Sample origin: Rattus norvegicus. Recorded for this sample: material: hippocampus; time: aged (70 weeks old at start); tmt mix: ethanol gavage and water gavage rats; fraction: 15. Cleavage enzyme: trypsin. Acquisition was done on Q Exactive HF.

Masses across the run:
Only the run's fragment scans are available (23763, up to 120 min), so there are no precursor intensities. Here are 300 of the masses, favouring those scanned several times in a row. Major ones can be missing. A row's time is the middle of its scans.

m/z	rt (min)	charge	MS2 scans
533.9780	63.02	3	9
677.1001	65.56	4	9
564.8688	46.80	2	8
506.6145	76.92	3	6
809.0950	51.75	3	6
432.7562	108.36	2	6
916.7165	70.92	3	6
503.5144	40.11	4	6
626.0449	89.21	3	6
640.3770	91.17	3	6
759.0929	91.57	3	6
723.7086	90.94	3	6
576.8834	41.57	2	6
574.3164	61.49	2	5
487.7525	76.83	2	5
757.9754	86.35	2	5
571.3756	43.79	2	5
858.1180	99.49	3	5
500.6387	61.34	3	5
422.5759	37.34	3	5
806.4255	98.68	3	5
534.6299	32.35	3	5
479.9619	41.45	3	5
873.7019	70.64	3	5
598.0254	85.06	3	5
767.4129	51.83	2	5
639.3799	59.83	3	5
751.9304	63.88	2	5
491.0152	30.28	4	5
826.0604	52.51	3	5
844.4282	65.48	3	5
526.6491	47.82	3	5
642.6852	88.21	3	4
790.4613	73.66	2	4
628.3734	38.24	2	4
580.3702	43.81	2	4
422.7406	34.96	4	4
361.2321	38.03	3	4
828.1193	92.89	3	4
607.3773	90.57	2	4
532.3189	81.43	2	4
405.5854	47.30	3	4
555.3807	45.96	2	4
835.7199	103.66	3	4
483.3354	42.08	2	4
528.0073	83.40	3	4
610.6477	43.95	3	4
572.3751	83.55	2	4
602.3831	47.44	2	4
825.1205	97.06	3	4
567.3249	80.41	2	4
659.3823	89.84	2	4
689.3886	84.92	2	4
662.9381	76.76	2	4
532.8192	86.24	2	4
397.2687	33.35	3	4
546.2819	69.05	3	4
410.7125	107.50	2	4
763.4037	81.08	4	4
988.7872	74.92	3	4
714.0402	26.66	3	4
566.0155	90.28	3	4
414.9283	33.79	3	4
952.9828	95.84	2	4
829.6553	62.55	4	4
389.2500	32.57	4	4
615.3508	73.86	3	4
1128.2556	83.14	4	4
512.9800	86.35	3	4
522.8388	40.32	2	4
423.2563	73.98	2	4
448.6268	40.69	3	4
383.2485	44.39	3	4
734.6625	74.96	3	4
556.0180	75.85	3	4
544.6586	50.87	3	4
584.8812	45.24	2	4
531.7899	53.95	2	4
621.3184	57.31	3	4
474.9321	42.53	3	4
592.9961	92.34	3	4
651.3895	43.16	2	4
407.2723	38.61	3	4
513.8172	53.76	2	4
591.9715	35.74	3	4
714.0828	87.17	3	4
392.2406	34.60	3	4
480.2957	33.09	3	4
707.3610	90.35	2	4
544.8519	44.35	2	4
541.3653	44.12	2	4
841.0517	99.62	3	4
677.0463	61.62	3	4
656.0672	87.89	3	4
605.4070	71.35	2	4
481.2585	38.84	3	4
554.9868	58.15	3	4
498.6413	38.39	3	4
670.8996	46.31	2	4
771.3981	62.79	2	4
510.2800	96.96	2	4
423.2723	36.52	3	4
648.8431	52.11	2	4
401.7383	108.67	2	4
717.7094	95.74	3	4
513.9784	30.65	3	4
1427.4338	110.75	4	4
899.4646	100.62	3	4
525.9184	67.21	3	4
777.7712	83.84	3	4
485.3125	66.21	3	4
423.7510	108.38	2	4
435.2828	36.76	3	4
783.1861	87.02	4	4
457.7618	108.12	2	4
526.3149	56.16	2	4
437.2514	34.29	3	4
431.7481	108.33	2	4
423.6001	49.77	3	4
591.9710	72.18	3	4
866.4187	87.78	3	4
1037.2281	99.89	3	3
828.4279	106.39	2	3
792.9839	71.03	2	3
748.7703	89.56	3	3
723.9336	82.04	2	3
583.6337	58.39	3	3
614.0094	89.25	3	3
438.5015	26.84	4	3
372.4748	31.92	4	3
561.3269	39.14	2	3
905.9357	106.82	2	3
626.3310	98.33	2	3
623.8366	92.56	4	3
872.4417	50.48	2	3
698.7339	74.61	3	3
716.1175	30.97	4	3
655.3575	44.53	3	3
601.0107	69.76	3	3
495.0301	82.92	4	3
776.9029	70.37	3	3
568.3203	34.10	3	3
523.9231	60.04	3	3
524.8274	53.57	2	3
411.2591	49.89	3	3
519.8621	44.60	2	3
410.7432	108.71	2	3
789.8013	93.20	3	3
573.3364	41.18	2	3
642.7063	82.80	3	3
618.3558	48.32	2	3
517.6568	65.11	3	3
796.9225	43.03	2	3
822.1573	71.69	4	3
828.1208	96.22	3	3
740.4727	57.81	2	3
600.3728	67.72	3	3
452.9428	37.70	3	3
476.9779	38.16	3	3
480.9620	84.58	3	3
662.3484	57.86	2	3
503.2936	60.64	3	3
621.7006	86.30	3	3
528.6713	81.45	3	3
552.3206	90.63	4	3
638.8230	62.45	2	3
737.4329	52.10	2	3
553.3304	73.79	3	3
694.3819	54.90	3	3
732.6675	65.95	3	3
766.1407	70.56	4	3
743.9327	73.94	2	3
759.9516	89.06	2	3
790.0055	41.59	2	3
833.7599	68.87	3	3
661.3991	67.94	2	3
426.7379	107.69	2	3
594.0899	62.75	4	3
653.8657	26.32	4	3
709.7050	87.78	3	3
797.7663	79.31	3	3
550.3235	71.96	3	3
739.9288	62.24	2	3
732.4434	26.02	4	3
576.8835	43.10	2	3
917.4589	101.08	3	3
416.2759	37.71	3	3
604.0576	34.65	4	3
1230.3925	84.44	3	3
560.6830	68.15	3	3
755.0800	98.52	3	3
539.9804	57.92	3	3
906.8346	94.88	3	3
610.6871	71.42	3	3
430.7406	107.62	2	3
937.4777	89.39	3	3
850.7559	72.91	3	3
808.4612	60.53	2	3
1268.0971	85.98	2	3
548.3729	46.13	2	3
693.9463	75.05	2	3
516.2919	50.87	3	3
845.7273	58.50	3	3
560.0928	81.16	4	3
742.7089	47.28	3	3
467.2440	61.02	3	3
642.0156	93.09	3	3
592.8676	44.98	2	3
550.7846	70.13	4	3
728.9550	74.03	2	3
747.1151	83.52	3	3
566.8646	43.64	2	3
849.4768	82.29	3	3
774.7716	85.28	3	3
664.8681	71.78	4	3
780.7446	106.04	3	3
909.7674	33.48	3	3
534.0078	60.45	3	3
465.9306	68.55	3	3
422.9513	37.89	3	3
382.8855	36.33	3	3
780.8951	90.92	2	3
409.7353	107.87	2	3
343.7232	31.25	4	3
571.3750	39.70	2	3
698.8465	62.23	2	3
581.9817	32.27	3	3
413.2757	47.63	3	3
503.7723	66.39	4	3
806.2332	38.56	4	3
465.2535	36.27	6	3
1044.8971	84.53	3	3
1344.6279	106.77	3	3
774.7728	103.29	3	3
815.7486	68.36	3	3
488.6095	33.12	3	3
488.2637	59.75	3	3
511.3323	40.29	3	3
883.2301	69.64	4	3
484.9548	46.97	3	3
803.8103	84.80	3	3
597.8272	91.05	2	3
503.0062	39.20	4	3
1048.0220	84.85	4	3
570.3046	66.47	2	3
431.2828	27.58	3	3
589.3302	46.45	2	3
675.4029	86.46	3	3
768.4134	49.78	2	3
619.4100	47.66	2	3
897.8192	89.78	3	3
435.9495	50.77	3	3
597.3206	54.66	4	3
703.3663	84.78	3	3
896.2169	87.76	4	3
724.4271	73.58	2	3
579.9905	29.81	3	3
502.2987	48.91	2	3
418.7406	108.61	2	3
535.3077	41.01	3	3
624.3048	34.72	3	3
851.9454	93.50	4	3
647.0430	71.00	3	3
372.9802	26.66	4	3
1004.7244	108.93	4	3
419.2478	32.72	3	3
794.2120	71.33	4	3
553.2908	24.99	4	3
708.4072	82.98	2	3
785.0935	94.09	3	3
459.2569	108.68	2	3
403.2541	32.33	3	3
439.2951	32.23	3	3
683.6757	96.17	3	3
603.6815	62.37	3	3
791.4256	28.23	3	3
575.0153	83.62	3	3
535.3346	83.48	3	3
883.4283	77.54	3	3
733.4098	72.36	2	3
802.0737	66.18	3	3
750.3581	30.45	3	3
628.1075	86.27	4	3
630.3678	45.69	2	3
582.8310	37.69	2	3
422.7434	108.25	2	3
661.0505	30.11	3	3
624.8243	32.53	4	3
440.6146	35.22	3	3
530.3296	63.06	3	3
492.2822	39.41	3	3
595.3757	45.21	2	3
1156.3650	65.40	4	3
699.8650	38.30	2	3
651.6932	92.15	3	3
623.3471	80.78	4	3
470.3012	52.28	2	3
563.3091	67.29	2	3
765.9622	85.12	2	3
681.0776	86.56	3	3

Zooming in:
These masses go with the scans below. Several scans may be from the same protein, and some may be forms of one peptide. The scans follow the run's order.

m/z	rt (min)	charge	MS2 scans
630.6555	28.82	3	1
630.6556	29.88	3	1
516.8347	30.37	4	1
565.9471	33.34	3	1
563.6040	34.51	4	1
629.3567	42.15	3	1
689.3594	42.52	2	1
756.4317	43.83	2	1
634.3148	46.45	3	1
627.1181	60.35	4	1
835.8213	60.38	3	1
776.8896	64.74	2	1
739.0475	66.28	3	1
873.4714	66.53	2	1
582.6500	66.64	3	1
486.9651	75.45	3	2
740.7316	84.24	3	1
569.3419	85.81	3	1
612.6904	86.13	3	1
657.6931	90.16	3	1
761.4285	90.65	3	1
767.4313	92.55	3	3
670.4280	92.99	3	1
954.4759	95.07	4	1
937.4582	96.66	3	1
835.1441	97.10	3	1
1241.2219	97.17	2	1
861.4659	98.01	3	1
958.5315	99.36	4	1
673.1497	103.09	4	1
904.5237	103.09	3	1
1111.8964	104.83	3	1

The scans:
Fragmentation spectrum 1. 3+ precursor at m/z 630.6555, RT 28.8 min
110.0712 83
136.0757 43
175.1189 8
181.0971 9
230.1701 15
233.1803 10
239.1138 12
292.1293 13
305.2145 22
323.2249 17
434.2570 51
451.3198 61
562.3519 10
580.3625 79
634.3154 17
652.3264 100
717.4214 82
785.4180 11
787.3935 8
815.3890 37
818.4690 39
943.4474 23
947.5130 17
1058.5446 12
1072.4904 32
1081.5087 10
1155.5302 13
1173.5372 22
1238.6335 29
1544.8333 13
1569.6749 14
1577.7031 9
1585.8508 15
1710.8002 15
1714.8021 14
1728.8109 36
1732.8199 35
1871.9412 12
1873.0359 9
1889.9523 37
Proposed peptide: [+304.2071]-EW[+31.9898]YQETHEK[+304.2071]
ID confidence: 0.90
Protein: Microtubule-associated protein 1B (Map1b, P15205)
Peak labels:
H immonium: 110.0712
Y immonium: 136.0757
int(TH): 239.1138
int(YQ): 292.1293
whole tag: 305.2145
b1: 434.2570
y1: 451.3198
y2-H2O: 562.3519
y2: 580.3625
b2-H2O: 634.3154
b2: 652.3264
y3: 717.4214
a3: 787.3935
b3: 815.3890
y4: 818.4690
b4: 943.4474
y5: 947.5130
y6-NH3: 1058.5446
b5: 1072.4904
b6-H2O: 1155.5302
b6: 1173.5372
y7: 1238.6335
precursor: 1889.9523

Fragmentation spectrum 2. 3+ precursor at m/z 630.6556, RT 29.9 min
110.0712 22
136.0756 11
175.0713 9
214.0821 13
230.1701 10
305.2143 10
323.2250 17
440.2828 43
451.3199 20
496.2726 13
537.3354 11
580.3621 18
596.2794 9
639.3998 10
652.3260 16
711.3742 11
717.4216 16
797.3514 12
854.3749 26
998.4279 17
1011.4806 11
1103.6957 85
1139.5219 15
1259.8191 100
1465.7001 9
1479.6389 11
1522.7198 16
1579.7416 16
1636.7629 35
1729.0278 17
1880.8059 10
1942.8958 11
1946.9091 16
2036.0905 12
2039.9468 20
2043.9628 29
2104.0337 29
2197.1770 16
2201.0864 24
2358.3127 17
Proposed peptide: [+304.2071]-EW[+31.9898]YQETHEK[+304.2071]
ID confidence: 0.40
Protein: Microtubule-associated protein 1B (Map1b, P15205), if the peptide is right
Peak labels:
H immonium: 110.0712
Y immonium: 136.0756
whole tag: 305.2143
y1: 451.3199
y2: 580.3621
b2: 652.3260
y3: 717.4216

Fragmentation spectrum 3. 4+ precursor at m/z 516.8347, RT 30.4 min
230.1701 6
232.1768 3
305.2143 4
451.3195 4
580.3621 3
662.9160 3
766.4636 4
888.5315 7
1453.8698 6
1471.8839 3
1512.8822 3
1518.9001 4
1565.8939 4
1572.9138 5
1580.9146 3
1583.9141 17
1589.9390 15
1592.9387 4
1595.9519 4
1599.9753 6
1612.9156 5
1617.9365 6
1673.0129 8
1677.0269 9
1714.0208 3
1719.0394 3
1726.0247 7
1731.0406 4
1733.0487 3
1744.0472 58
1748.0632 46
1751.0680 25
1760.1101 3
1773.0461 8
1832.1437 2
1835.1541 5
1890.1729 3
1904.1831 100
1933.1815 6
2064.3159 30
Proposed peptide: [+304.2071]-K[+304.2071]K[+304.2071]ESVEK[+304.2071]
ID confidence: 0.90
Protein: Microtubule-associated protein 1B (Map1b, P15205)
Peak labels:
whole tag: 305.2143
y1: 451.3195
y2: 580.3621
y4: 766.4636
precursor: 2064.3159

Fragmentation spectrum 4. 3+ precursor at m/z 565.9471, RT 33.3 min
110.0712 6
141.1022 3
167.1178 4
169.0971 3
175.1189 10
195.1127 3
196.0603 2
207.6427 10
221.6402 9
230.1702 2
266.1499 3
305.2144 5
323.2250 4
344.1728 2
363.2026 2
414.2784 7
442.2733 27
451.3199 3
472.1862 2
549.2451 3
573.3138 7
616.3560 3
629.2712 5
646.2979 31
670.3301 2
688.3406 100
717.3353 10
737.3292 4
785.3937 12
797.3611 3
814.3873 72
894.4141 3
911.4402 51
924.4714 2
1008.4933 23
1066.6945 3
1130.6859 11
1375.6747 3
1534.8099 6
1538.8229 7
Proposed peptide: [+304.2071]-HMDPPPAPMQDR
ID confidence: 0.99
Protein: Microtubule-associated protein 1B (Map1b, P15205)
Peak labels:
H immonium: 110.0712
int(PA-CO): 141.1022
int(PP-CO): 167.1178
int(PA): 169.0971
y1: 175.1189
int(PP): 195.1127
b1++: 221.6402
int(PPA): 266.1499
whole tag: 305.2144
int(PPPA): 363.2026
a1: 414.2784
b1: 442.2733
int(PMQD): 472.1862
y4: 549.2451
b2: 573.3138
y5-NH3: 629.2712
y5: 646.2979
b3-H2O: 670.3301
b3: 688.3406
y6: 717.3353
b4: 785.3937
y7-NH3: 797.3611
y7: 814.3873
y8-NH3: 894.4141
y8: 911.4402
y9: 1008.4933

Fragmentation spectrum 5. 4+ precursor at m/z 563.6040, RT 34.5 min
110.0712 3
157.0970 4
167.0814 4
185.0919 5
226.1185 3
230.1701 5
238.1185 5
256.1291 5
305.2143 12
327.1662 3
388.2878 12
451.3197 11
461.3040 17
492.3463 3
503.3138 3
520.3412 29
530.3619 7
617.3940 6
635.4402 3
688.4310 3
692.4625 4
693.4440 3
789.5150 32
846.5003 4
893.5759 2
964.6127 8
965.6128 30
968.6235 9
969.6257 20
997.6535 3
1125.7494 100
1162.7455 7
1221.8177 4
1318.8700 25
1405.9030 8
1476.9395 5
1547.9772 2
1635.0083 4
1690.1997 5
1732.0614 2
Proposed peptide: SK[+304.2071]PSAASPK[+304.2071]PGALK[+304.2071]
ID confidence: 0.99
Protein: Microtubule-associated protein 1B (Map1b, P15205)
Peak labels:
int(PGA): 226.1185
int(PSA-H2O): 238.1185
int(PSA): 256.1291
whole tag: 305.2143
int(PSAA): 327.1662
y1: 451.3197
a2: 492.3463
b2-NH3: 503.3138
b2: 520.3412
b3: 617.3940
y3: 635.4402
int(K[+304.2071]PSA): 688.4310
y4: 692.4625
y5: 789.5150
b6: 846.5003
y6: 1221.8177
y7: 1318.8700
y8: 1405.9030
y9: 1476.9395
y10: 1547.9772
y11: 1635.0083
y12: 1732.0614

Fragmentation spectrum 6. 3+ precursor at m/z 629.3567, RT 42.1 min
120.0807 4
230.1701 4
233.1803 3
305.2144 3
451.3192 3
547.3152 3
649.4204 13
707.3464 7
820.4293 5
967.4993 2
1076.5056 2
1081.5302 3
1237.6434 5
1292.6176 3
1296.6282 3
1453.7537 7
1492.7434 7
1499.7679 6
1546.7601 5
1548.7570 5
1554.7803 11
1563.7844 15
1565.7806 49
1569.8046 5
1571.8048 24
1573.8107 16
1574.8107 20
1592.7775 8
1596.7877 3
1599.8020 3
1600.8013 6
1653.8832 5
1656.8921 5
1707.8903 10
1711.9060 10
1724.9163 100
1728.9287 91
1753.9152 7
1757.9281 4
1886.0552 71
Proposed peptide: [+304.2071]-GGGAC[+57.0215]LFNRPTK[+304.2071]
ID confidence: 0.90
Protein: ADAM metallopeptidase domain 23 (Adam23, A0A8I6AMQ9)
Peak labels:
F immonium: 120.0807
whole tag: 305.2144
y1: 451.3192
b4: 547.3152
y3: 649.4204
b5: 707.3464
b6: 820.4293
b7: 967.4993
b9: 1237.6434
precursor: 1886.0552

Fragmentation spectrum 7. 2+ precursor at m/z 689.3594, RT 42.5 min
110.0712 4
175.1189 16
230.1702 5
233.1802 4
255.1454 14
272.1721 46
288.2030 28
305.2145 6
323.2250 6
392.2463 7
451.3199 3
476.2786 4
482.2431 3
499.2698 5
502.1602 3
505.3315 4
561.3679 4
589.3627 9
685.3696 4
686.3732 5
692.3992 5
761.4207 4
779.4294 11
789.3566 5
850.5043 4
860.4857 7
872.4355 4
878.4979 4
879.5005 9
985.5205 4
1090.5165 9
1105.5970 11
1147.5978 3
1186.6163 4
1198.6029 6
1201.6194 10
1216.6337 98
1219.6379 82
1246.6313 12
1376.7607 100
Proposed peptide: [+304.2071]-GNLPC[+57.0215]EDLR
ID confidence: 0.90
Protein: Connector enhancer of kinase suppressor of ras 2 (Cnksr2, Q9Z1T4)
Peak labels:
y1: 175.1189
y2: 288.2030
whole tag: 305.2145
b2: 476.2786
a3: 561.3679
b3: 589.3627
y6: 789.3566
b7: 1090.5165

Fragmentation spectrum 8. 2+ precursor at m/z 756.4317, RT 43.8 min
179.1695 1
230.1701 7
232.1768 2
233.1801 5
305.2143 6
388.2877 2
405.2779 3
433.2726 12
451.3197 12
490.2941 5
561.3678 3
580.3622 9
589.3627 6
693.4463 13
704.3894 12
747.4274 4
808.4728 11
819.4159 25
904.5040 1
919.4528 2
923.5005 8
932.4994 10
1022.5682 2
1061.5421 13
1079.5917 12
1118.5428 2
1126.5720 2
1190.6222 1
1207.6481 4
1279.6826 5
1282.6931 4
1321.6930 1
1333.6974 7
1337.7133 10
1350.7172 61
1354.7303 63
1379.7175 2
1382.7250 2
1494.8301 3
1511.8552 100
Proposed peptide: [+304.2071]-QGVDDIEK[+304.2071]
ID confidence: 0.99
Protein: Microtubule-associated protein 1B (Map1b, P15205)
Peak labels:
whole tag: 305.2143
a1: 405.2779
b1: 433.2726
y1: 451.3197
b2: 490.2941
a3: 561.3678
y2: 580.3622
b3: 589.3627
y3: 693.4463
b4: 704.3894
precursor-H2O++: 747.4274
y4: 808.4728
b5: 819.4159
a6: 904.5040
y5: 923.5005
b6: 932.4994
y6: 1022.5682
b7: 1061.5421
y7: 1079.5917
precursor: 1511.8552

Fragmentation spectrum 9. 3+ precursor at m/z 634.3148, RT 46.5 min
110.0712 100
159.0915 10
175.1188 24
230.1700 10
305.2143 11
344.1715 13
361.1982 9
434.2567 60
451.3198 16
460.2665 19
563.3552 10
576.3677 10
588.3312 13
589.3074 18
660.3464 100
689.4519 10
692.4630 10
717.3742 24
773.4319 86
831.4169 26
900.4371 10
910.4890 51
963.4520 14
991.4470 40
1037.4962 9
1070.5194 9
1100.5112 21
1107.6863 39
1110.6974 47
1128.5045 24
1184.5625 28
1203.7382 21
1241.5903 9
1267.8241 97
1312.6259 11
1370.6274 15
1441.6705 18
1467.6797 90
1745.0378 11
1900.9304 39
Proposed peptide: [+304.2071]-EPGEGGC[+57.0215]HLAEVWR
ID confidence: 0.99
Protein: Protein phosphatase 1, regulatory subunit 13B (Ppp1r13b, A0ABK0LM46)
Peak labels:
H immonium: 110.0712
W immonium: 159.0915
y1: 175.1188
whole tag: 305.2143
y2-NH3: 344.1715
y2: 361.1982
b1: 434.2567
y3: 460.2665
b3: 588.3312
y4: 589.3074
y5: 660.3464
b4: 717.3742
y6: 773.4319
b6: 831.4169
y7: 910.4890
a7: 963.4520
b7: 991.4470
y8: 1070.5194
a8: 1100.5112
b8: 1128.5045
y10: 1184.5625
b9: 1241.5903
b10: 1312.6259
y12: 1370.6274
b11: 1441.6705
y13: 1467.6797
precursor: 1900.9304

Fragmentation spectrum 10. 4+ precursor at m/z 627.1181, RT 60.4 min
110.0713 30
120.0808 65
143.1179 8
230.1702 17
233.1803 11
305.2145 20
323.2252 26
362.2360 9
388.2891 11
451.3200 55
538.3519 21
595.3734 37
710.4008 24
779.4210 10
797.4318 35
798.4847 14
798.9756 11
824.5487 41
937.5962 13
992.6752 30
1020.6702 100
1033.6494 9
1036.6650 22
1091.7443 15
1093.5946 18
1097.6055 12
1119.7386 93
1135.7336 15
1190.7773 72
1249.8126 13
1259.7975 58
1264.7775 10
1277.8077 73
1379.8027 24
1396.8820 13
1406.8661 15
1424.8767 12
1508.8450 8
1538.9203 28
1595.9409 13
Proposed peptide: [+304.2071]-SK[+304.2071]PVVASFNGLSDGSK[+304.2071]
ID confidence: 0.99
Protein: Microtubule-associated protein 1B (Map1b, P15205)
Peak labels:
F immonium: 120.0808
whole tag: 305.2145
y1: 451.3200
y2: 538.3519
y3: 595.3734
y4: 710.4008
y5-H2O: 779.4210
y5: 797.4318
b2: 824.5487
a4: 992.6752
b4: 1020.6702
a5: 1091.7443
b5: 1119.7386
b6: 1190.7773
a7: 1249.8126
b7-H2O: 1259.7975
b7: 1277.8077
a8: 1396.8820
b8-H2O: 1406.8661
b8: 1424.8767
b9: 1538.9203
b10: 1595.9409

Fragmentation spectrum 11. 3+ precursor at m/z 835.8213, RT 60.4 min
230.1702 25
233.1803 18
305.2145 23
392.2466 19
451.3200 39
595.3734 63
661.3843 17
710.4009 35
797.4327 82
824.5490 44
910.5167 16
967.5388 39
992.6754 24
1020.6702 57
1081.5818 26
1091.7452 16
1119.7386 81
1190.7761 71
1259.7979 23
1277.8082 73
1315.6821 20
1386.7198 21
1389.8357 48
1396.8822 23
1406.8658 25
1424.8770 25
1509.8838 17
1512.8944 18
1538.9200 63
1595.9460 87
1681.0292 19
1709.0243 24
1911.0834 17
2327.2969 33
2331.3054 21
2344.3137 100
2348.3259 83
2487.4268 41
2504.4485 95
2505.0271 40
The same neutral mass as scan 10, at another charge and at about the same time. The peaks in common include that scan's b7, b8, b9, b10, y1, y3, y4 and y5.
Proposed peptide: [+304.2071]-SK[+304.2071]PVVASFNGLSDGSK[+304.2071]
ID confidence: 0.99
Protein: Microtubule-associated protein 1B (Map1b, P15205)
Peak labels:
whole tag: 305.2145
b1: 392.2466
y1: 451.3200
y3: 595.3734
y4: 710.4009
y5: 797.4327
b2: 824.5490
y6: 910.5167
y7: 967.5388
a4: 992.6754
b4: 1020.6702
y8: 1081.5818
a5: 1091.7452
b5: 1119.7386
b6: 1190.7761
b7-H2O: 1259.7979
b7: 1277.8082
y10: 1315.6821
y11: 1386.7198
a8: 1396.8822
b8-H2O: 1406.8658
b8: 1424.8770
b9: 1538.9200
b10: 1595.9460
a11: 1681.0292
b11: 1709.0243
b13: 1911.0834

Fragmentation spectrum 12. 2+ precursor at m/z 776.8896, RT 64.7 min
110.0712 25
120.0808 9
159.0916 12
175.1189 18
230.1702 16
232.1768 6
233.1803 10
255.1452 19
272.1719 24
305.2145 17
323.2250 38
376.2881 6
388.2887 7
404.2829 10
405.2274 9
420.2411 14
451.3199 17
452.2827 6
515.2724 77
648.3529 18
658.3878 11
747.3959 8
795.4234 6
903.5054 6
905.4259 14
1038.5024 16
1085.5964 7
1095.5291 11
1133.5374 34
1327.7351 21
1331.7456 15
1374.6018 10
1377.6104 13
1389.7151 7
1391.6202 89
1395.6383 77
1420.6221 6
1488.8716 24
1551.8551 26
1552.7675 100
Proposed peptide: [+304.2071]-DVEFQDGWPR
ID confidence: 0.99
Protein: Signal-induced proliferation-associated 1 like 3 (Sipa1l3, F1LYG2)
Peak labels:
F immonium: 120.0808
W immonium: 159.0916
y1: 175.1189
y2-NH3: 255.1452
y2: 272.1719
whole tag: 305.2145
b1: 420.2411
y4: 515.2724
b3: 648.3529
b4: 795.4234
y7: 905.4259
b6: 1038.5024
b7: 1095.5291
y9: 1133.5374
precursor: 1552.7675

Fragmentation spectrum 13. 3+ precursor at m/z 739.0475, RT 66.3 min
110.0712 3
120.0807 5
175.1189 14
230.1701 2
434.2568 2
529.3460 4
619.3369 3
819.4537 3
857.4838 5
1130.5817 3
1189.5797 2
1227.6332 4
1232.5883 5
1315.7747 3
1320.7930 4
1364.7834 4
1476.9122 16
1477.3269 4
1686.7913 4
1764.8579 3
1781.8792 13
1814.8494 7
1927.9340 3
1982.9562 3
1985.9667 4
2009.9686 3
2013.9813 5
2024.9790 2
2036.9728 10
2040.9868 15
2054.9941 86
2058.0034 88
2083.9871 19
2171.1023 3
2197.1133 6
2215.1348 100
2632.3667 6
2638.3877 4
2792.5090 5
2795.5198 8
Proposed peptide: no peptide assigned

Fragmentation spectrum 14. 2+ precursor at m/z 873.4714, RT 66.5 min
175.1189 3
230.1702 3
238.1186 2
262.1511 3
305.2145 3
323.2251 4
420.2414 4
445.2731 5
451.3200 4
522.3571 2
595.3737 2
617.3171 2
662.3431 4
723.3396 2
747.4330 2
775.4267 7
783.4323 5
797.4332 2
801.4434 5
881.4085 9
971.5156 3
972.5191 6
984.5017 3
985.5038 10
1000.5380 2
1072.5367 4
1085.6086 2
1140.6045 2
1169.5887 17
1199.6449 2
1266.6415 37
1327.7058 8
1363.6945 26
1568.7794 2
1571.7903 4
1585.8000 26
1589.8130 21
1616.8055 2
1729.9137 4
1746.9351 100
Proposed peptide: [+304.2071]-DQNLPQILEESR
ID confidence: 0.90
Protein: Contactin-associated protein 1 (Cntnap1, P97846)
Peak labels:
y1: 175.1189
y2: 262.1511
whole tag: 305.2145
b1: 420.2414
b3: 662.3431
a4: 747.4330
b4: 775.4267
y8: 971.5156
b6: 1000.5380

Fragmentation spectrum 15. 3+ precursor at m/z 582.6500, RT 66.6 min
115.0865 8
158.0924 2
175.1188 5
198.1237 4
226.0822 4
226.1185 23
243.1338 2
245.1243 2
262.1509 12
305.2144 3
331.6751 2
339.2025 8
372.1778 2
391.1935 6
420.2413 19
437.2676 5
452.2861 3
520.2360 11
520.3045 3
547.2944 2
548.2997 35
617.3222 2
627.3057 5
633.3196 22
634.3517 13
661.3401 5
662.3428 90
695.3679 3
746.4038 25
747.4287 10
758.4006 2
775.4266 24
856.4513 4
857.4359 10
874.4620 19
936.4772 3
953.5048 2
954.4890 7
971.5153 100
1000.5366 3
Same neutral mass as scan 14, at another charge and at about the same time. Recurring here: scan 14's b1, b3, b4, b6, y1, y2 and y8.
Proposed peptide: [+304.2071]-DQNLPQILEESR
ID confidence: 0.99
Protein: Contactin-associated protein 1 (Cntnap1, P97846)
Peak labels:
y1-NH3: 158.0924
y1: 175.1188
int(PQ-CO): 198.1237
int(PQ): 226.1185
int(LE): 243.1338
y2-NH3: 245.1243
y2: 262.1509
whole tag: 305.2144
int(LPQ): 339.2025
int(LEE): 372.1778
y3: 391.1935
b1: 420.2413
int(LPQI): 452.2861
y4: 520.2360
a2: 520.3045
b2: 548.2997
y5: 633.3196
a3: 634.3517
b3: 662.3428
y6: 746.4038
a4: 747.4287
b4-NH3: 758.4006
b4: 775.4266
y7-H2O: 856.4513
y7-NH3: 857.4359
y7: 874.4620
y8-H2O: 953.5048
y8-NH3: 954.4890
y8: 971.5153
b6: 1000.5366

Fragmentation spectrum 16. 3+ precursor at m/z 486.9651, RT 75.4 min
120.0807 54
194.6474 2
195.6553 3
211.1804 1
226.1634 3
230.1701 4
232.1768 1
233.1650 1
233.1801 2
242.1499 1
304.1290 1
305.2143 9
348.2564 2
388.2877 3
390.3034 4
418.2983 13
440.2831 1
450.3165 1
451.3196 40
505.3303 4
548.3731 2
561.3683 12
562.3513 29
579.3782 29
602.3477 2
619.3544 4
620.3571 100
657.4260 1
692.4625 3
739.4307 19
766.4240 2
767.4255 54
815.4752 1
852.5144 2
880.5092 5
Proposed peptide: [+304.2071]-ISDFLQK[+304.2071]
ID confidence: 0.99
Protein: TBC1 domain family member 9B (Tbc1d9b, F1LRL4)
Peak labels:
F immonium: 120.0807
y1++: 226.1634
int(LQ): 242.1499
whole tag: 305.2143
a1: 390.3034
b1: 418.2983
y1: 451.3196
b2: 505.3303
y2-H2O: 561.3683
y2-NH3: 562.3513
y2: 579.3782
b3-H2O: 602.3477
b3: 620.3571
y3: 692.4625
a4: 739.4307
b4: 767.4255
a5: 852.5144
b5: 880.5092

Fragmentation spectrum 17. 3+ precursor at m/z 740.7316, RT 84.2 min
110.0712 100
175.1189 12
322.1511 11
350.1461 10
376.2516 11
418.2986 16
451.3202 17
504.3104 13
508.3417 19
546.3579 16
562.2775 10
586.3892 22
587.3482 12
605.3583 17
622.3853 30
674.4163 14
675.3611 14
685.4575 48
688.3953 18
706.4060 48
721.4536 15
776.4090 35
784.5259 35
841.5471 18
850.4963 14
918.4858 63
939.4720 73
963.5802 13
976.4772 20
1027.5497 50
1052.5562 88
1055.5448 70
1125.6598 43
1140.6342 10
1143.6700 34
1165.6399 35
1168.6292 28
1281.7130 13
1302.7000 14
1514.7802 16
Proposed peptide: [+304.2071]-AQTTPDHLLYTLLNC[+57.0215]R
ID confidence: 0.99
Protein: Disco-interacting protein 2 homolog C (Dip2c, D3ZZB0)
Peak labels:
H immonium: 110.0712
y1: 175.1189
int(PDH): 350.1461
b1: 376.2516
b2: 504.3104
y4: 562.2775
b3-H2O: 587.3482
b3: 605.3583
y5: 675.3611
b4-H2O: 688.3953
b4: 706.4060
y6: 776.4090
b6: 918.4858
y7: 939.4720
a7: 1027.5497
y8: 1052.5562
b7: 1055.5448
a8: 1140.6342
y9: 1165.6399
b8: 1168.6292
b9: 1281.7130
y10: 1302.7000
y12: 1514.7802

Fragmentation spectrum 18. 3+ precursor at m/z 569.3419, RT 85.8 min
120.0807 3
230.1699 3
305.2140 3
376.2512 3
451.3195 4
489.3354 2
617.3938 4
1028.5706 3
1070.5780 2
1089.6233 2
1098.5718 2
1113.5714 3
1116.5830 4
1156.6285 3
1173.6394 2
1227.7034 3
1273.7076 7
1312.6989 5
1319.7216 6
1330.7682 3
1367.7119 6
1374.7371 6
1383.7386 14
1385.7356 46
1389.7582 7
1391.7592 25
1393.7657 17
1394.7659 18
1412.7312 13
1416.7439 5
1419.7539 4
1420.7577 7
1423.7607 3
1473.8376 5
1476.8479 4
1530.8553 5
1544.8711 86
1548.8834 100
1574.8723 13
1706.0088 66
Proposed peptide: [+304.2071]-ALQFLEQVK[+304.2071] plus a sodium ion in place of a proton (+21.982 Da), site not determined
ID confidence: 0.40
Protein: T-complex protein 1 subunit zeta (Cct6a, F7ELS2), if the peptide is right
Peak labels:
F immonium: 120.0807
whole tag: 305.2140
b1: 376.2512
y1: 451.3195
b2: 489.3354
b3: 617.3938
b6: 1028.5706
y6: 1089.6233
b7: 1156.6285
y8: 1330.7682
precursor: 1706.0088

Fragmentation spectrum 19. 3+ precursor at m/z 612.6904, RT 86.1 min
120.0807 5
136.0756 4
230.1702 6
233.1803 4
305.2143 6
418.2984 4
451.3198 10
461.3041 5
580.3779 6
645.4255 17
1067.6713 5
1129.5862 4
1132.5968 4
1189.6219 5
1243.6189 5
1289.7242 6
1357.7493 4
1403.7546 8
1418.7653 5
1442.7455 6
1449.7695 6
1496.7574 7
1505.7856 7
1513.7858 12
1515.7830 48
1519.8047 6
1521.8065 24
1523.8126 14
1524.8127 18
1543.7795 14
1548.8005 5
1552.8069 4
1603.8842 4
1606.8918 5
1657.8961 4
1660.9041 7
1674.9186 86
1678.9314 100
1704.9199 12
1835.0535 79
Proposed peptide: no peptide assigned

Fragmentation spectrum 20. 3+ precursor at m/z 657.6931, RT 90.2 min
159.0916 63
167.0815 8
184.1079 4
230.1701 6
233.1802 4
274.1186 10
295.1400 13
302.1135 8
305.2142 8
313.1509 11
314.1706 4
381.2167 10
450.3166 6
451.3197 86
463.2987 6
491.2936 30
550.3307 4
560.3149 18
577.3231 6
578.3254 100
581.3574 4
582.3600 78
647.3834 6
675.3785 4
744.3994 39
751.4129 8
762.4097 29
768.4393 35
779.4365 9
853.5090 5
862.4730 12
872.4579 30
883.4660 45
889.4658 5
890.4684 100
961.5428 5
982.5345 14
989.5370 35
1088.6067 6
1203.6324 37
Proposed peptide: [+304.2071]-WSPSQVVDWMK[+304.2071]
ID confidence: 0.99
Protein: Connector enhancer of kinase suppressor of ras 2 (Cnksr2, Q9Z1T4)
Peak labels:
W immonium: 159.0916
int(DW-CO): 274.1186
int(PSQ-H2O): 295.1400
int(DW): 302.1135
whole tag: 305.2142
int(PSQ): 313.1509
int(VVD): 314.1706
y1: 451.3197
a1: 463.2987
b1: 491.2936
a2: 550.3307
b2-H2O: 560.3149
b2: 578.3254
y2: 582.3600
a3: 647.3834
b3: 675.3785
b4-H2O: 744.3994
y3-NH3: 751.4129
b4: 762.4097
y3: 768.4393
a5: 862.4730
b5-H2O: 872.4579
y4: 883.4660
b5: 890.4684
a6: 961.5428
y5: 982.5345
b6: 989.5370
b7: 1088.6067
b8: 1203.6324

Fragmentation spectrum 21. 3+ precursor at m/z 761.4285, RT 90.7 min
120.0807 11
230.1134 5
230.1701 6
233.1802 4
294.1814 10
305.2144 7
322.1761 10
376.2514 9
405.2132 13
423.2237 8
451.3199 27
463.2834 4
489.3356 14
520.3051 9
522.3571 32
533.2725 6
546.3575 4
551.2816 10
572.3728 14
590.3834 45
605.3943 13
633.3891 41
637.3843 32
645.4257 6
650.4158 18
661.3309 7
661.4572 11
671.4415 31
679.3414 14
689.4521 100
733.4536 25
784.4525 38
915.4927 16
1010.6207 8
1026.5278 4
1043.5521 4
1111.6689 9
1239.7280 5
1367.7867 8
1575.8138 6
Proposed peptide: [+304.2071]-ALTVPE[-18.0106]LTQQMFDAK[+304.2071]
ID confidence: 0.70
Not ruled out: [+304.2071]-ALTVPELT[-18.0106]QQMFDAK[+304.2071] - 0.15
Positional isomers that this scan does not fully resolve.
Protein: Tubulin beta-4B chain (Tubb4b, Q6P9T8) (or a close relative)
Peak labels for the leading candidate:
F immonium: 120.0807
int(TQ): 230.1134
whole tag: 305.2144
int(PE[-18.0106]L): 322.1761
b1: 376.2514
int(PE[-18.0106]LT): 423.2237
y1: 451.3199
b2: 489.3356
y2: 522.3571
int(PE[-18.0106]LTQ): 551.2816
b3-H2O: 572.3728
b3: 590.3834
y3: 637.3843
a4: 661.4572
b4-H2O: 671.4415
int(PE[-18.0106]LTQQ): 679.3414
b4: 689.4521
y4: 784.4525
y5: 915.4927
b7: 1010.6207
y6-NH3: 1026.5278
y6: 1043.5521
b8: 1111.6689
b9: 1239.7280
b10: 1367.7867
y11-H2O: 1575.8138

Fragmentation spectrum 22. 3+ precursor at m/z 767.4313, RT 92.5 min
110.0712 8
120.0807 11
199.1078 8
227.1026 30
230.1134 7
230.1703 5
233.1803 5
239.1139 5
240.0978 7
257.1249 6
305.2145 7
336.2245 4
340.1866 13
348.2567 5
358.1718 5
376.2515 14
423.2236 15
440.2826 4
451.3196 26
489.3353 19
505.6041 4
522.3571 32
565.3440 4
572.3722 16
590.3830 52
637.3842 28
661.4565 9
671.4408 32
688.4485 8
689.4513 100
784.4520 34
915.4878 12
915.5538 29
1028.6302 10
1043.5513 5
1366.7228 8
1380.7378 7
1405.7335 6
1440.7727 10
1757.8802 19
Proposed peptide: [+304.2071]-ALTVPELTQQMFDAK[+304.2071]
ID confidence: 0.99
Protein: Tubulin beta-4B chain (Tubb4b, Q6P9T8) (or a close relative)
Peak labels:
F immonium: 120.0807
int(PE-CO): 199.1078
int(PE): 227.1026
int(TQ): 230.1134
int(QQ): 257.1249
whole tag: 305.2145
int(PEL): 340.1866
a1: 348.2567
int(TQQ): 358.1718
b1: 376.2515
y1: 451.3196
b2: 489.3353
y2: 522.3571
b3-H2O: 572.3722
b3: 590.3830
y3: 637.3842
a4: 661.4565
b4-H2O: 671.4408
b4: 689.4513
y4: 784.4520
y5: 915.4878
b6: 915.5538
b7: 1028.6302
y6: 1043.5513

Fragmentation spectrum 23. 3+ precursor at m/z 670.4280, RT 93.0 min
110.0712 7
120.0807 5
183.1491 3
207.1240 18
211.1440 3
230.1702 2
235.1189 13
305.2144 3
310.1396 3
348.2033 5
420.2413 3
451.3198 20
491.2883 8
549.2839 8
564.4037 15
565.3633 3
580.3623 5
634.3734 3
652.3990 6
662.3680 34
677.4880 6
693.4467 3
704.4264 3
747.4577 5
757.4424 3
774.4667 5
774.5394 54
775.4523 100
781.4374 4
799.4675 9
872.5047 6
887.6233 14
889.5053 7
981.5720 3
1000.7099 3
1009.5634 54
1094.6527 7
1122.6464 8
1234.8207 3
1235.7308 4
Proposed peptide: [+304.2071]-DELLPHILPLLK[+304.2071]
ID confidence: 0.99
Protein: a variant or close relative of Transportin 2 (Tnpo2, D3ZER6)
Peak labels:
H immonium: 110.0712
int(LP-CO): 183.1491
int(PH-CO): 207.1240
int(LP): 211.1440
int(PH): 235.1189
whole tag: 305.2144
int(LPH): 348.2033
b1: 420.2413
y1: 451.3198
b2: 549.2839
y2: 564.4037
a3: 634.3734
b3: 662.3680
y3: 677.4880
a4: 747.4577
b4-H2O: 757.4424
y4: 774.5394
b4: 775.4523
b5: 872.5047
y5: 887.6233
a6: 981.5720
y6: 1000.7099
b6: 1009.5634
a7: 1094.6527
b7: 1122.6464
y8: 1234.8207
b8: 1235.7308

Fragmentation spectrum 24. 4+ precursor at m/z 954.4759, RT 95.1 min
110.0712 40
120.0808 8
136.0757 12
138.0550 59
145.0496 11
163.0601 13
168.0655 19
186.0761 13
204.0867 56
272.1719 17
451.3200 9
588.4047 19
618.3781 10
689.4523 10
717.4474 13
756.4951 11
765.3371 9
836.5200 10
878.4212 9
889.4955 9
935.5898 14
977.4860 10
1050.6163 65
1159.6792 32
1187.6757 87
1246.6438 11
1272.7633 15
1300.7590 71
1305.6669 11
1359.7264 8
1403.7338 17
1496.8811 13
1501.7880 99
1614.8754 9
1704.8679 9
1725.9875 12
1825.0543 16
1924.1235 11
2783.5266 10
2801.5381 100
Proposed peptide: unassigned

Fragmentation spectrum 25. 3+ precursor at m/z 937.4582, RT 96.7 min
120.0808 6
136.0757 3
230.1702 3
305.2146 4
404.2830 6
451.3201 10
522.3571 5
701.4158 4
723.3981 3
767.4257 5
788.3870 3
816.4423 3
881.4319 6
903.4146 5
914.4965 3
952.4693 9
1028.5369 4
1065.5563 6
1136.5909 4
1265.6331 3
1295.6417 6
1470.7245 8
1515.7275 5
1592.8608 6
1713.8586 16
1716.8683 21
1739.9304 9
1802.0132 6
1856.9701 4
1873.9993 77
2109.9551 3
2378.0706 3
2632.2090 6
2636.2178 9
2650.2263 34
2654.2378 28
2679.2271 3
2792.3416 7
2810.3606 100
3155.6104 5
Proposed peptide: not identified

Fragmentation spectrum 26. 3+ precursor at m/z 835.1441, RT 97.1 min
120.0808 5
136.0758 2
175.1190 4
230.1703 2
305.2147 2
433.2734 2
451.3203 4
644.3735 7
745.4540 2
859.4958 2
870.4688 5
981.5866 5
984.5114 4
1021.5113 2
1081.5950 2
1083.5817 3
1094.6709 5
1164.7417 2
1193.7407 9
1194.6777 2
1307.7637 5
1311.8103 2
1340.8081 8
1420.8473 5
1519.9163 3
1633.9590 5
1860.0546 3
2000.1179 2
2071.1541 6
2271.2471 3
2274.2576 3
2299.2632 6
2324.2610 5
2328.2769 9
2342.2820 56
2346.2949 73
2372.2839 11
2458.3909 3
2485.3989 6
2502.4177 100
Proposed peptide: none found

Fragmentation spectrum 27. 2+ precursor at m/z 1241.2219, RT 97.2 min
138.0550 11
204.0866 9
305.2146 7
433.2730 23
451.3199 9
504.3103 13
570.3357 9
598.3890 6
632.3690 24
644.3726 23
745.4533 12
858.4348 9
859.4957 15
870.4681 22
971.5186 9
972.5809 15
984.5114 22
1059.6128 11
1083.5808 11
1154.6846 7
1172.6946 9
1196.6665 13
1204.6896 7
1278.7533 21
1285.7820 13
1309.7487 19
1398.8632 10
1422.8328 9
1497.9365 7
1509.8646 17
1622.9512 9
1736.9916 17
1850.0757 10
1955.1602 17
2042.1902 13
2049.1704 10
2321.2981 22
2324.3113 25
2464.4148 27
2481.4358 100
Proposed peptide: [+304.2071]-QAQLNLSILLVNPEGPTLTR
ID confidence: 0.99
Protein: Fatty acid synthase (Fasn, P12785)
Peak labels:
whole tag: 305.2146
b1: 433.2730
b2: 504.3103
b3: 632.3690
y6: 644.3726
b4: 745.4533
b5: 859.4957
y8: 870.4681
b6: 972.5809
y9: 984.5114
b7: 1059.6128
y10: 1083.5808
b8-H2O: 1154.6846
b8: 1172.6946
y11: 1196.6665
b9: 1285.7820
y12: 1309.7487
b10: 1398.8632
y13: 1422.8328
b11: 1497.9365
y14: 1509.8646
y15: 1622.9512
y16: 1736.9916
y17: 1850.0757
y19: 2049.1704
precursor: 2481.4358

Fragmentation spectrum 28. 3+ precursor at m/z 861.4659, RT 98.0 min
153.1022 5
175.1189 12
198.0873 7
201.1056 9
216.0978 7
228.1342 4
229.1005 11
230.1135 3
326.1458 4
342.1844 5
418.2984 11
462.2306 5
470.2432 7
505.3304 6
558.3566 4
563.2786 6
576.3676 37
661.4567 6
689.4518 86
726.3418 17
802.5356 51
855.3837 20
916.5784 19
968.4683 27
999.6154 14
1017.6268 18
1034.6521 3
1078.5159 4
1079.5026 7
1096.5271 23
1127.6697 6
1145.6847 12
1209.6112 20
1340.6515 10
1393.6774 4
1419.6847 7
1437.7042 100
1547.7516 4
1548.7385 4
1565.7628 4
Proposed peptide: [+304.2071]-ISALLNTQPMLQLEYTATDR
ID confidence: 0.99
Protein: Fatty acid synthase (Fasn, P12785)
Peak labels:
y1: 175.1189
int(NT-H2O): 198.0873
int(PM-CO): 201.1056
int(NT): 216.0978
int(LN): 228.1342
int(PM): 229.1005
int(TQ): 230.1135
int(PML): 342.1844
b1: 418.2984
y4: 462.2306
int(QPML): 470.2432
b2: 505.3304
b3-H2O: 558.3566
y5: 563.2786
b3: 576.3676
a4: 661.4567
b4: 689.4518
y6: 726.3418
b5: 802.5356
y7: 855.3837
b6: 916.5784
y8: 968.4683
b7-H2O: 999.6154
b7: 1017.6268
y9-H2O: 1078.5159
y9-NH3: 1079.5026
y9: 1096.5271
b8-H2O: 1127.6697
b8: 1145.6847
y10: 1209.6112
y11: 1340.6515
y12-H2O: 1419.6847
y12: 1437.7042
y13-H2O: 1547.7516
y13-NH3: 1548.7385
y13: 1565.7628

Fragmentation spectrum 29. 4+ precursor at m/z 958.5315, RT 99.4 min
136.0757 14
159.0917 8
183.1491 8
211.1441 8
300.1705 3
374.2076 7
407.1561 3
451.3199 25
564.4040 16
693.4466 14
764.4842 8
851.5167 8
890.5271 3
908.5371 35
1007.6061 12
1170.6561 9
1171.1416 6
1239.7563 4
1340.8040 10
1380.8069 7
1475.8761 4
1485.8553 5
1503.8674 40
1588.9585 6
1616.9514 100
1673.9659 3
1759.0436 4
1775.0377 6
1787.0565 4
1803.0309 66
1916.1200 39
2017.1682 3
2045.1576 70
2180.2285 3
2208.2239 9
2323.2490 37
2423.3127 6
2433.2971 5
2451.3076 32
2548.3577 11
Proposed peptide: [+304.2071]-VLRPMPLQTYIWLEYDQPLYVGSAELK[+304.2071]
ID confidence: 0.99
Protein: Contactin-associated protein 1 (Cntnap1, P97846)
Peak labels:
Y immonium: 136.0757
W immonium: 159.0917
int(PL-CO): 183.1491
int(PL): 211.1441
int(IW): 300.1705
int(PLY): 374.2076
int(YDQ): 407.1561
y1: 451.3199
y2: 564.4040
y3: 693.4466
y4: 764.4842
y5: 851.5167
y6-H2O: 890.5271
y6: 908.5371
y7: 1007.6061
b8: 1239.7563
b9: 1340.8040
y10: 1380.8069
a10: 1475.8761
b10-H2O: 1485.8553
b10: 1503.8674
a11: 1588.9585
b11: 1616.9514
a12: 1775.0377
b12: 1803.0309
b13: 1916.1200
a14: 2017.1682
b14: 2045.1576
a15: 2180.2285
b15: 2208.2239
b16: 2323.2490
a17: 2423.3127
b17-H2O: 2433.2971
b17: 2451.3076
b18: 2548.3577

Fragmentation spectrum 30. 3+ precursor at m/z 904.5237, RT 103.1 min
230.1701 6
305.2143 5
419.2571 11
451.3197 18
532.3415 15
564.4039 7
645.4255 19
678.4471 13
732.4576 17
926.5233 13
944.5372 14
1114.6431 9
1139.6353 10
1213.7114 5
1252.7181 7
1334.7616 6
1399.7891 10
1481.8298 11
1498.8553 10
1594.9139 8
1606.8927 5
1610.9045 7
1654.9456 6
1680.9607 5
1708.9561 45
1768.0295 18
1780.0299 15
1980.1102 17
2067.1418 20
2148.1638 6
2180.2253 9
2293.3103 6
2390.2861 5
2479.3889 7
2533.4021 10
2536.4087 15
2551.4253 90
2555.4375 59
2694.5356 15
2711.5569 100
Proposed peptide: [+304.2071]-NLISPDLGVVFLNVPENLK[+304.2071] and a sodium ion in place of a proton (+21.982 Da), position not fixed by the fragments
ID confidence: 0.90
Protein: Microtubule-associated protein 1B (Map1b, P15205)
Peak labels:
whole tag: 305.2143
b1: 419.2571
y1: 451.3197
b2: 532.3415
y2: 564.4039
b3: 645.4255
y3: 678.4471
b4: 732.4576
y5: 926.5233
b6: 944.5372
b8: 1114.6431
y7: 1139.6353
b9: 1213.7114
y8: 1252.7181
y9: 1399.7891
y10-NH3: 1481.8298
y10: 1498.8553
y12: 1654.9456
y13: 1768.0295
y15: 1980.1102
y16: 2067.1418
b17: 2148.1638
y17: 2180.2253
y18: 2293.3103
precursor: 2711.5569

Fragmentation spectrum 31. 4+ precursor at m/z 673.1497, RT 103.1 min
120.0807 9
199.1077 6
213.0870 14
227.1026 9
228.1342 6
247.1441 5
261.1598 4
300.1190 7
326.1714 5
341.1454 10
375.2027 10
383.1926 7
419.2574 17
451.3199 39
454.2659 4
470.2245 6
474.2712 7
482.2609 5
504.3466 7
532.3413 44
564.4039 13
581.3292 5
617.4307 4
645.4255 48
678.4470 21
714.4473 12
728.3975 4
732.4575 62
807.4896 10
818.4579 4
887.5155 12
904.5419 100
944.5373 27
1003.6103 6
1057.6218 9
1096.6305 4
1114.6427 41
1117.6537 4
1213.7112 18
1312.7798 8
Compared with scan 30, the neutral mass is about 21.98 Da lighter. Recurring here: scan 30's b3, b4, b6, b8, b9, y1, y2 and y3. Moved by the same mass: that scan's y5 to 904.5419, y7 to 1117.6537.
Proposed peptide: [+304.2071]-NLISPDLGVVFLNVPENLK[+304.2071]
ID confidence: 0.99
Protein: Microtubule-associated protein 1B (Map1b, P15205)
Peak labels:
F immonium: 120.0807
int(PE-CO): 199.1077
int(PD): 213.0870
int(PE): 227.1026
int(LN): 228.1342
int(VF): 247.1441
int(FL): 261.1598
int(SPD): 300.1190
int(PDL): 326.1714
int(PEN): 341.1454
int(FLN): 375.2027
int(PDLG): 383.1926
b1: 419.2574
y1: 451.3199
int(VFLN): 474.2712
int(PDLGV): 482.2609
a2: 504.3466
b2: 532.3413
y2: 564.4039
int(PDLGVV): 581.3292
a3: 617.4307
b3: 645.4255
y3: 678.4470
b4-H2O: 714.4473
b4: 732.4575
y4: 807.4896
y5-NH3: 887.5155
y5: 904.5419
b6: 944.5373
y6: 1003.6103
b7: 1057.6218
b8-H2O: 1096.6305
b8: 1114.6427
y7: 1117.6537
b9: 1213.7112
b10: 1312.7798

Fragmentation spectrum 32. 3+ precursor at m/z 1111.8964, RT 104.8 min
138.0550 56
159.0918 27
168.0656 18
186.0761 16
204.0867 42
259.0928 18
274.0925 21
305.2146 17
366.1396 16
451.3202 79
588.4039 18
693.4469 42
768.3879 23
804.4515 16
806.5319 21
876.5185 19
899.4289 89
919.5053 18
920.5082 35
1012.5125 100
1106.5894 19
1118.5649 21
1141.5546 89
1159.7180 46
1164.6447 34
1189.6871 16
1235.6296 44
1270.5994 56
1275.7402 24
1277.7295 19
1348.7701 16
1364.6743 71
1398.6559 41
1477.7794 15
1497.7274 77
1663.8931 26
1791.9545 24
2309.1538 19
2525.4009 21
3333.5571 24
Proposed peptide: [+304.2071]-TTC[+57.0215]TMLEEQVMDLEALNDELLEK[+304.2071]
ID confidence: 0.99
Protein: Citron rho-interacting kinase (Cit, E9PSL7)
Peak labels:
int(EE): 259.0928
whole tag: 305.2146
y1: 451.3202
y3: 693.4469
b4: 768.3879
y4: 806.5319
b5: 899.4289
b6: 1012.5125
b7: 1141.5546
y7: 1164.6447
b8: 1270.5994
y8: 1277.7295
y9: 1348.7701
b9: 1398.6559
b10: 1497.7274

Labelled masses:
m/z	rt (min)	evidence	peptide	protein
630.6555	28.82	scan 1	[+304.2071]-EW[+31.9898]YQETHEK[+304.2071]	Map1b
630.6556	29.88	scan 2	[+304.2071]-EW[+31.9898]YQETHEK[+304.2071] (only a guess)	Map1b, if the peptide is right
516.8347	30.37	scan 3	[+304.2071]-K[+304.2071]K[+304.2071]ESVEK[+304.2071]	Map1b
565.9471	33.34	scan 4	[+304.2071]-HMDPPPAPMQDR	Map1b
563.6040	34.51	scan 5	SK[+304.2071]PSAASPK[+304.2071]PGALK[+304.2071]	Map1b
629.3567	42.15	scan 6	[+304.2071]-GGGAC[+57.0215]LFNRPTK[+304.2071]	Adam23
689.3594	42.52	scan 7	[+304.2071]-GNLPC[+57.0215]EDLR	Cnksr2
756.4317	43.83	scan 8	[+304.2071]-QGVDDIEK[+304.2071]	Map1b
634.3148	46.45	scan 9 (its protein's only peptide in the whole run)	[+304.2071]-EPGEGGC[+57.0215]HLAEVWR	Ppp1r13b (rests on one peptide)
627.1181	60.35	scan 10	[+304.2071]-SK[+304.2071]PVVASFNGLSDGSK[+304.2071]	Map1b
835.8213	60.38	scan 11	[+304.2071]-SK[+304.2071]PVVASFNGLSDGSK[+304.2071]	Map1b
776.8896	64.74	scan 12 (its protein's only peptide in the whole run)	[+304.2071]-DVEFQDGWPR	Sipa1l3 (rests on one peptide)
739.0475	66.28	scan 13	unassigned	-
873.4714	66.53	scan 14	[+304.2071]-DQNLPQILEESR	Cntnap1
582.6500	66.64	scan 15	[+304.2071]-DQNLPQILEESR	Cntnap1
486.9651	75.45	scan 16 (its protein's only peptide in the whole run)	[+304.2071]-ISDFLQK[+304.2071]	Tbc1d9b (rests on one peptide)
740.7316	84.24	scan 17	[+304.2071]-AQTTPDHLLYTLLNC[+57.0215]R	Dip2c
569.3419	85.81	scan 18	[+304.2071]-ALQFLEQVK[+304.2071], carrying a sodium ion in place of a proton (+21.982 Da) at an undetermined site (only a guess)	Cct6a, if the peptide is right
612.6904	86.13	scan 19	unassigned	-
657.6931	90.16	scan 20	[+304.2071]-WSPSQVVDWMK[+304.2071]	Cnksr2
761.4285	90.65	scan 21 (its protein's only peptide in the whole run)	[+304.2071]-ALTVPE[-18.0106]LTQQMFDAK[+304.2071] (site uncertain)	Tubb4b (or a close relative) (rests on one peptide)
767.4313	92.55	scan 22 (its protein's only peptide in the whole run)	[+304.2071]-ALTVPELTQQMFDAK[+304.2071]	Tubb4b (or a close relative) (rests on one peptide)
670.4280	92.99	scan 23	[+304.2071]-DELLPHILPLLK[+304.2071]	a variant or close relative of Tnpo2
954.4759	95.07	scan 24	unassigned	-
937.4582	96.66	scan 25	unassigned	-
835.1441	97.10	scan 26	unassigned	-
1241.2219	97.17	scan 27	[+304.2071]-QAQLNLSILLVNPEGPTLTR	Fasn
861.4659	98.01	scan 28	[+304.2071]-ISALLNTQPMLQLEYTATDR	Fasn
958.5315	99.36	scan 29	[+304.2071]-VLRPMPLQTYIWLEYDQPLYVGSAELK[+304.2071]	Cntnap1
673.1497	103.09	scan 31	[+304.2071]-NLISPDLGVVFLNVPENLK[+304.2071]	Map1b
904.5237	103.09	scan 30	[+304.2071]-NLISPDLGVVFLNVPENLK[+304.2071] + a sodium ion in place of a proton (+21.982 Da) (site open)	Map1b
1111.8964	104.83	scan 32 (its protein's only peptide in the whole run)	[+304.2071]-TTC[+57.0215]TMLEEQVMDLEALNDELLEK[+304.2071]	Cit (rests on one peptide)

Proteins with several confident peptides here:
- Scans 1, 3, 4, 5, 8, 10, 11, 30 and 31: 7 peptides of Microtubule-associated protein 1B (Map1b, P15205). These scans cover residues 348-366, 911-918, 1169-1184, 2190-2201, 2258-2271, 2285-2291 and 2424-2432 of its 2461 residues. Scan 2 may belong here too.
- Scans 7 and 20: 2 peptides of Connector enhancer of kinase suppressor of ras 2 (Cnksr2, Q9Z1T4). These scans cover residues 11-21 and 368-376 of its 1032 residues.
- Scans 14, 15 and 29: 2 peptides of Contactin-associated protein 1 (Cntnap1, P97846). These scans cover residues 898-924 and 1368-1379 of its 1381 residues.
- Scans 27 and 28: 2 peptides of Fatty acid synthase (Fasn, P12785). These scans cover residues 1251-1270 and 2208-2227 of its 2505 residues.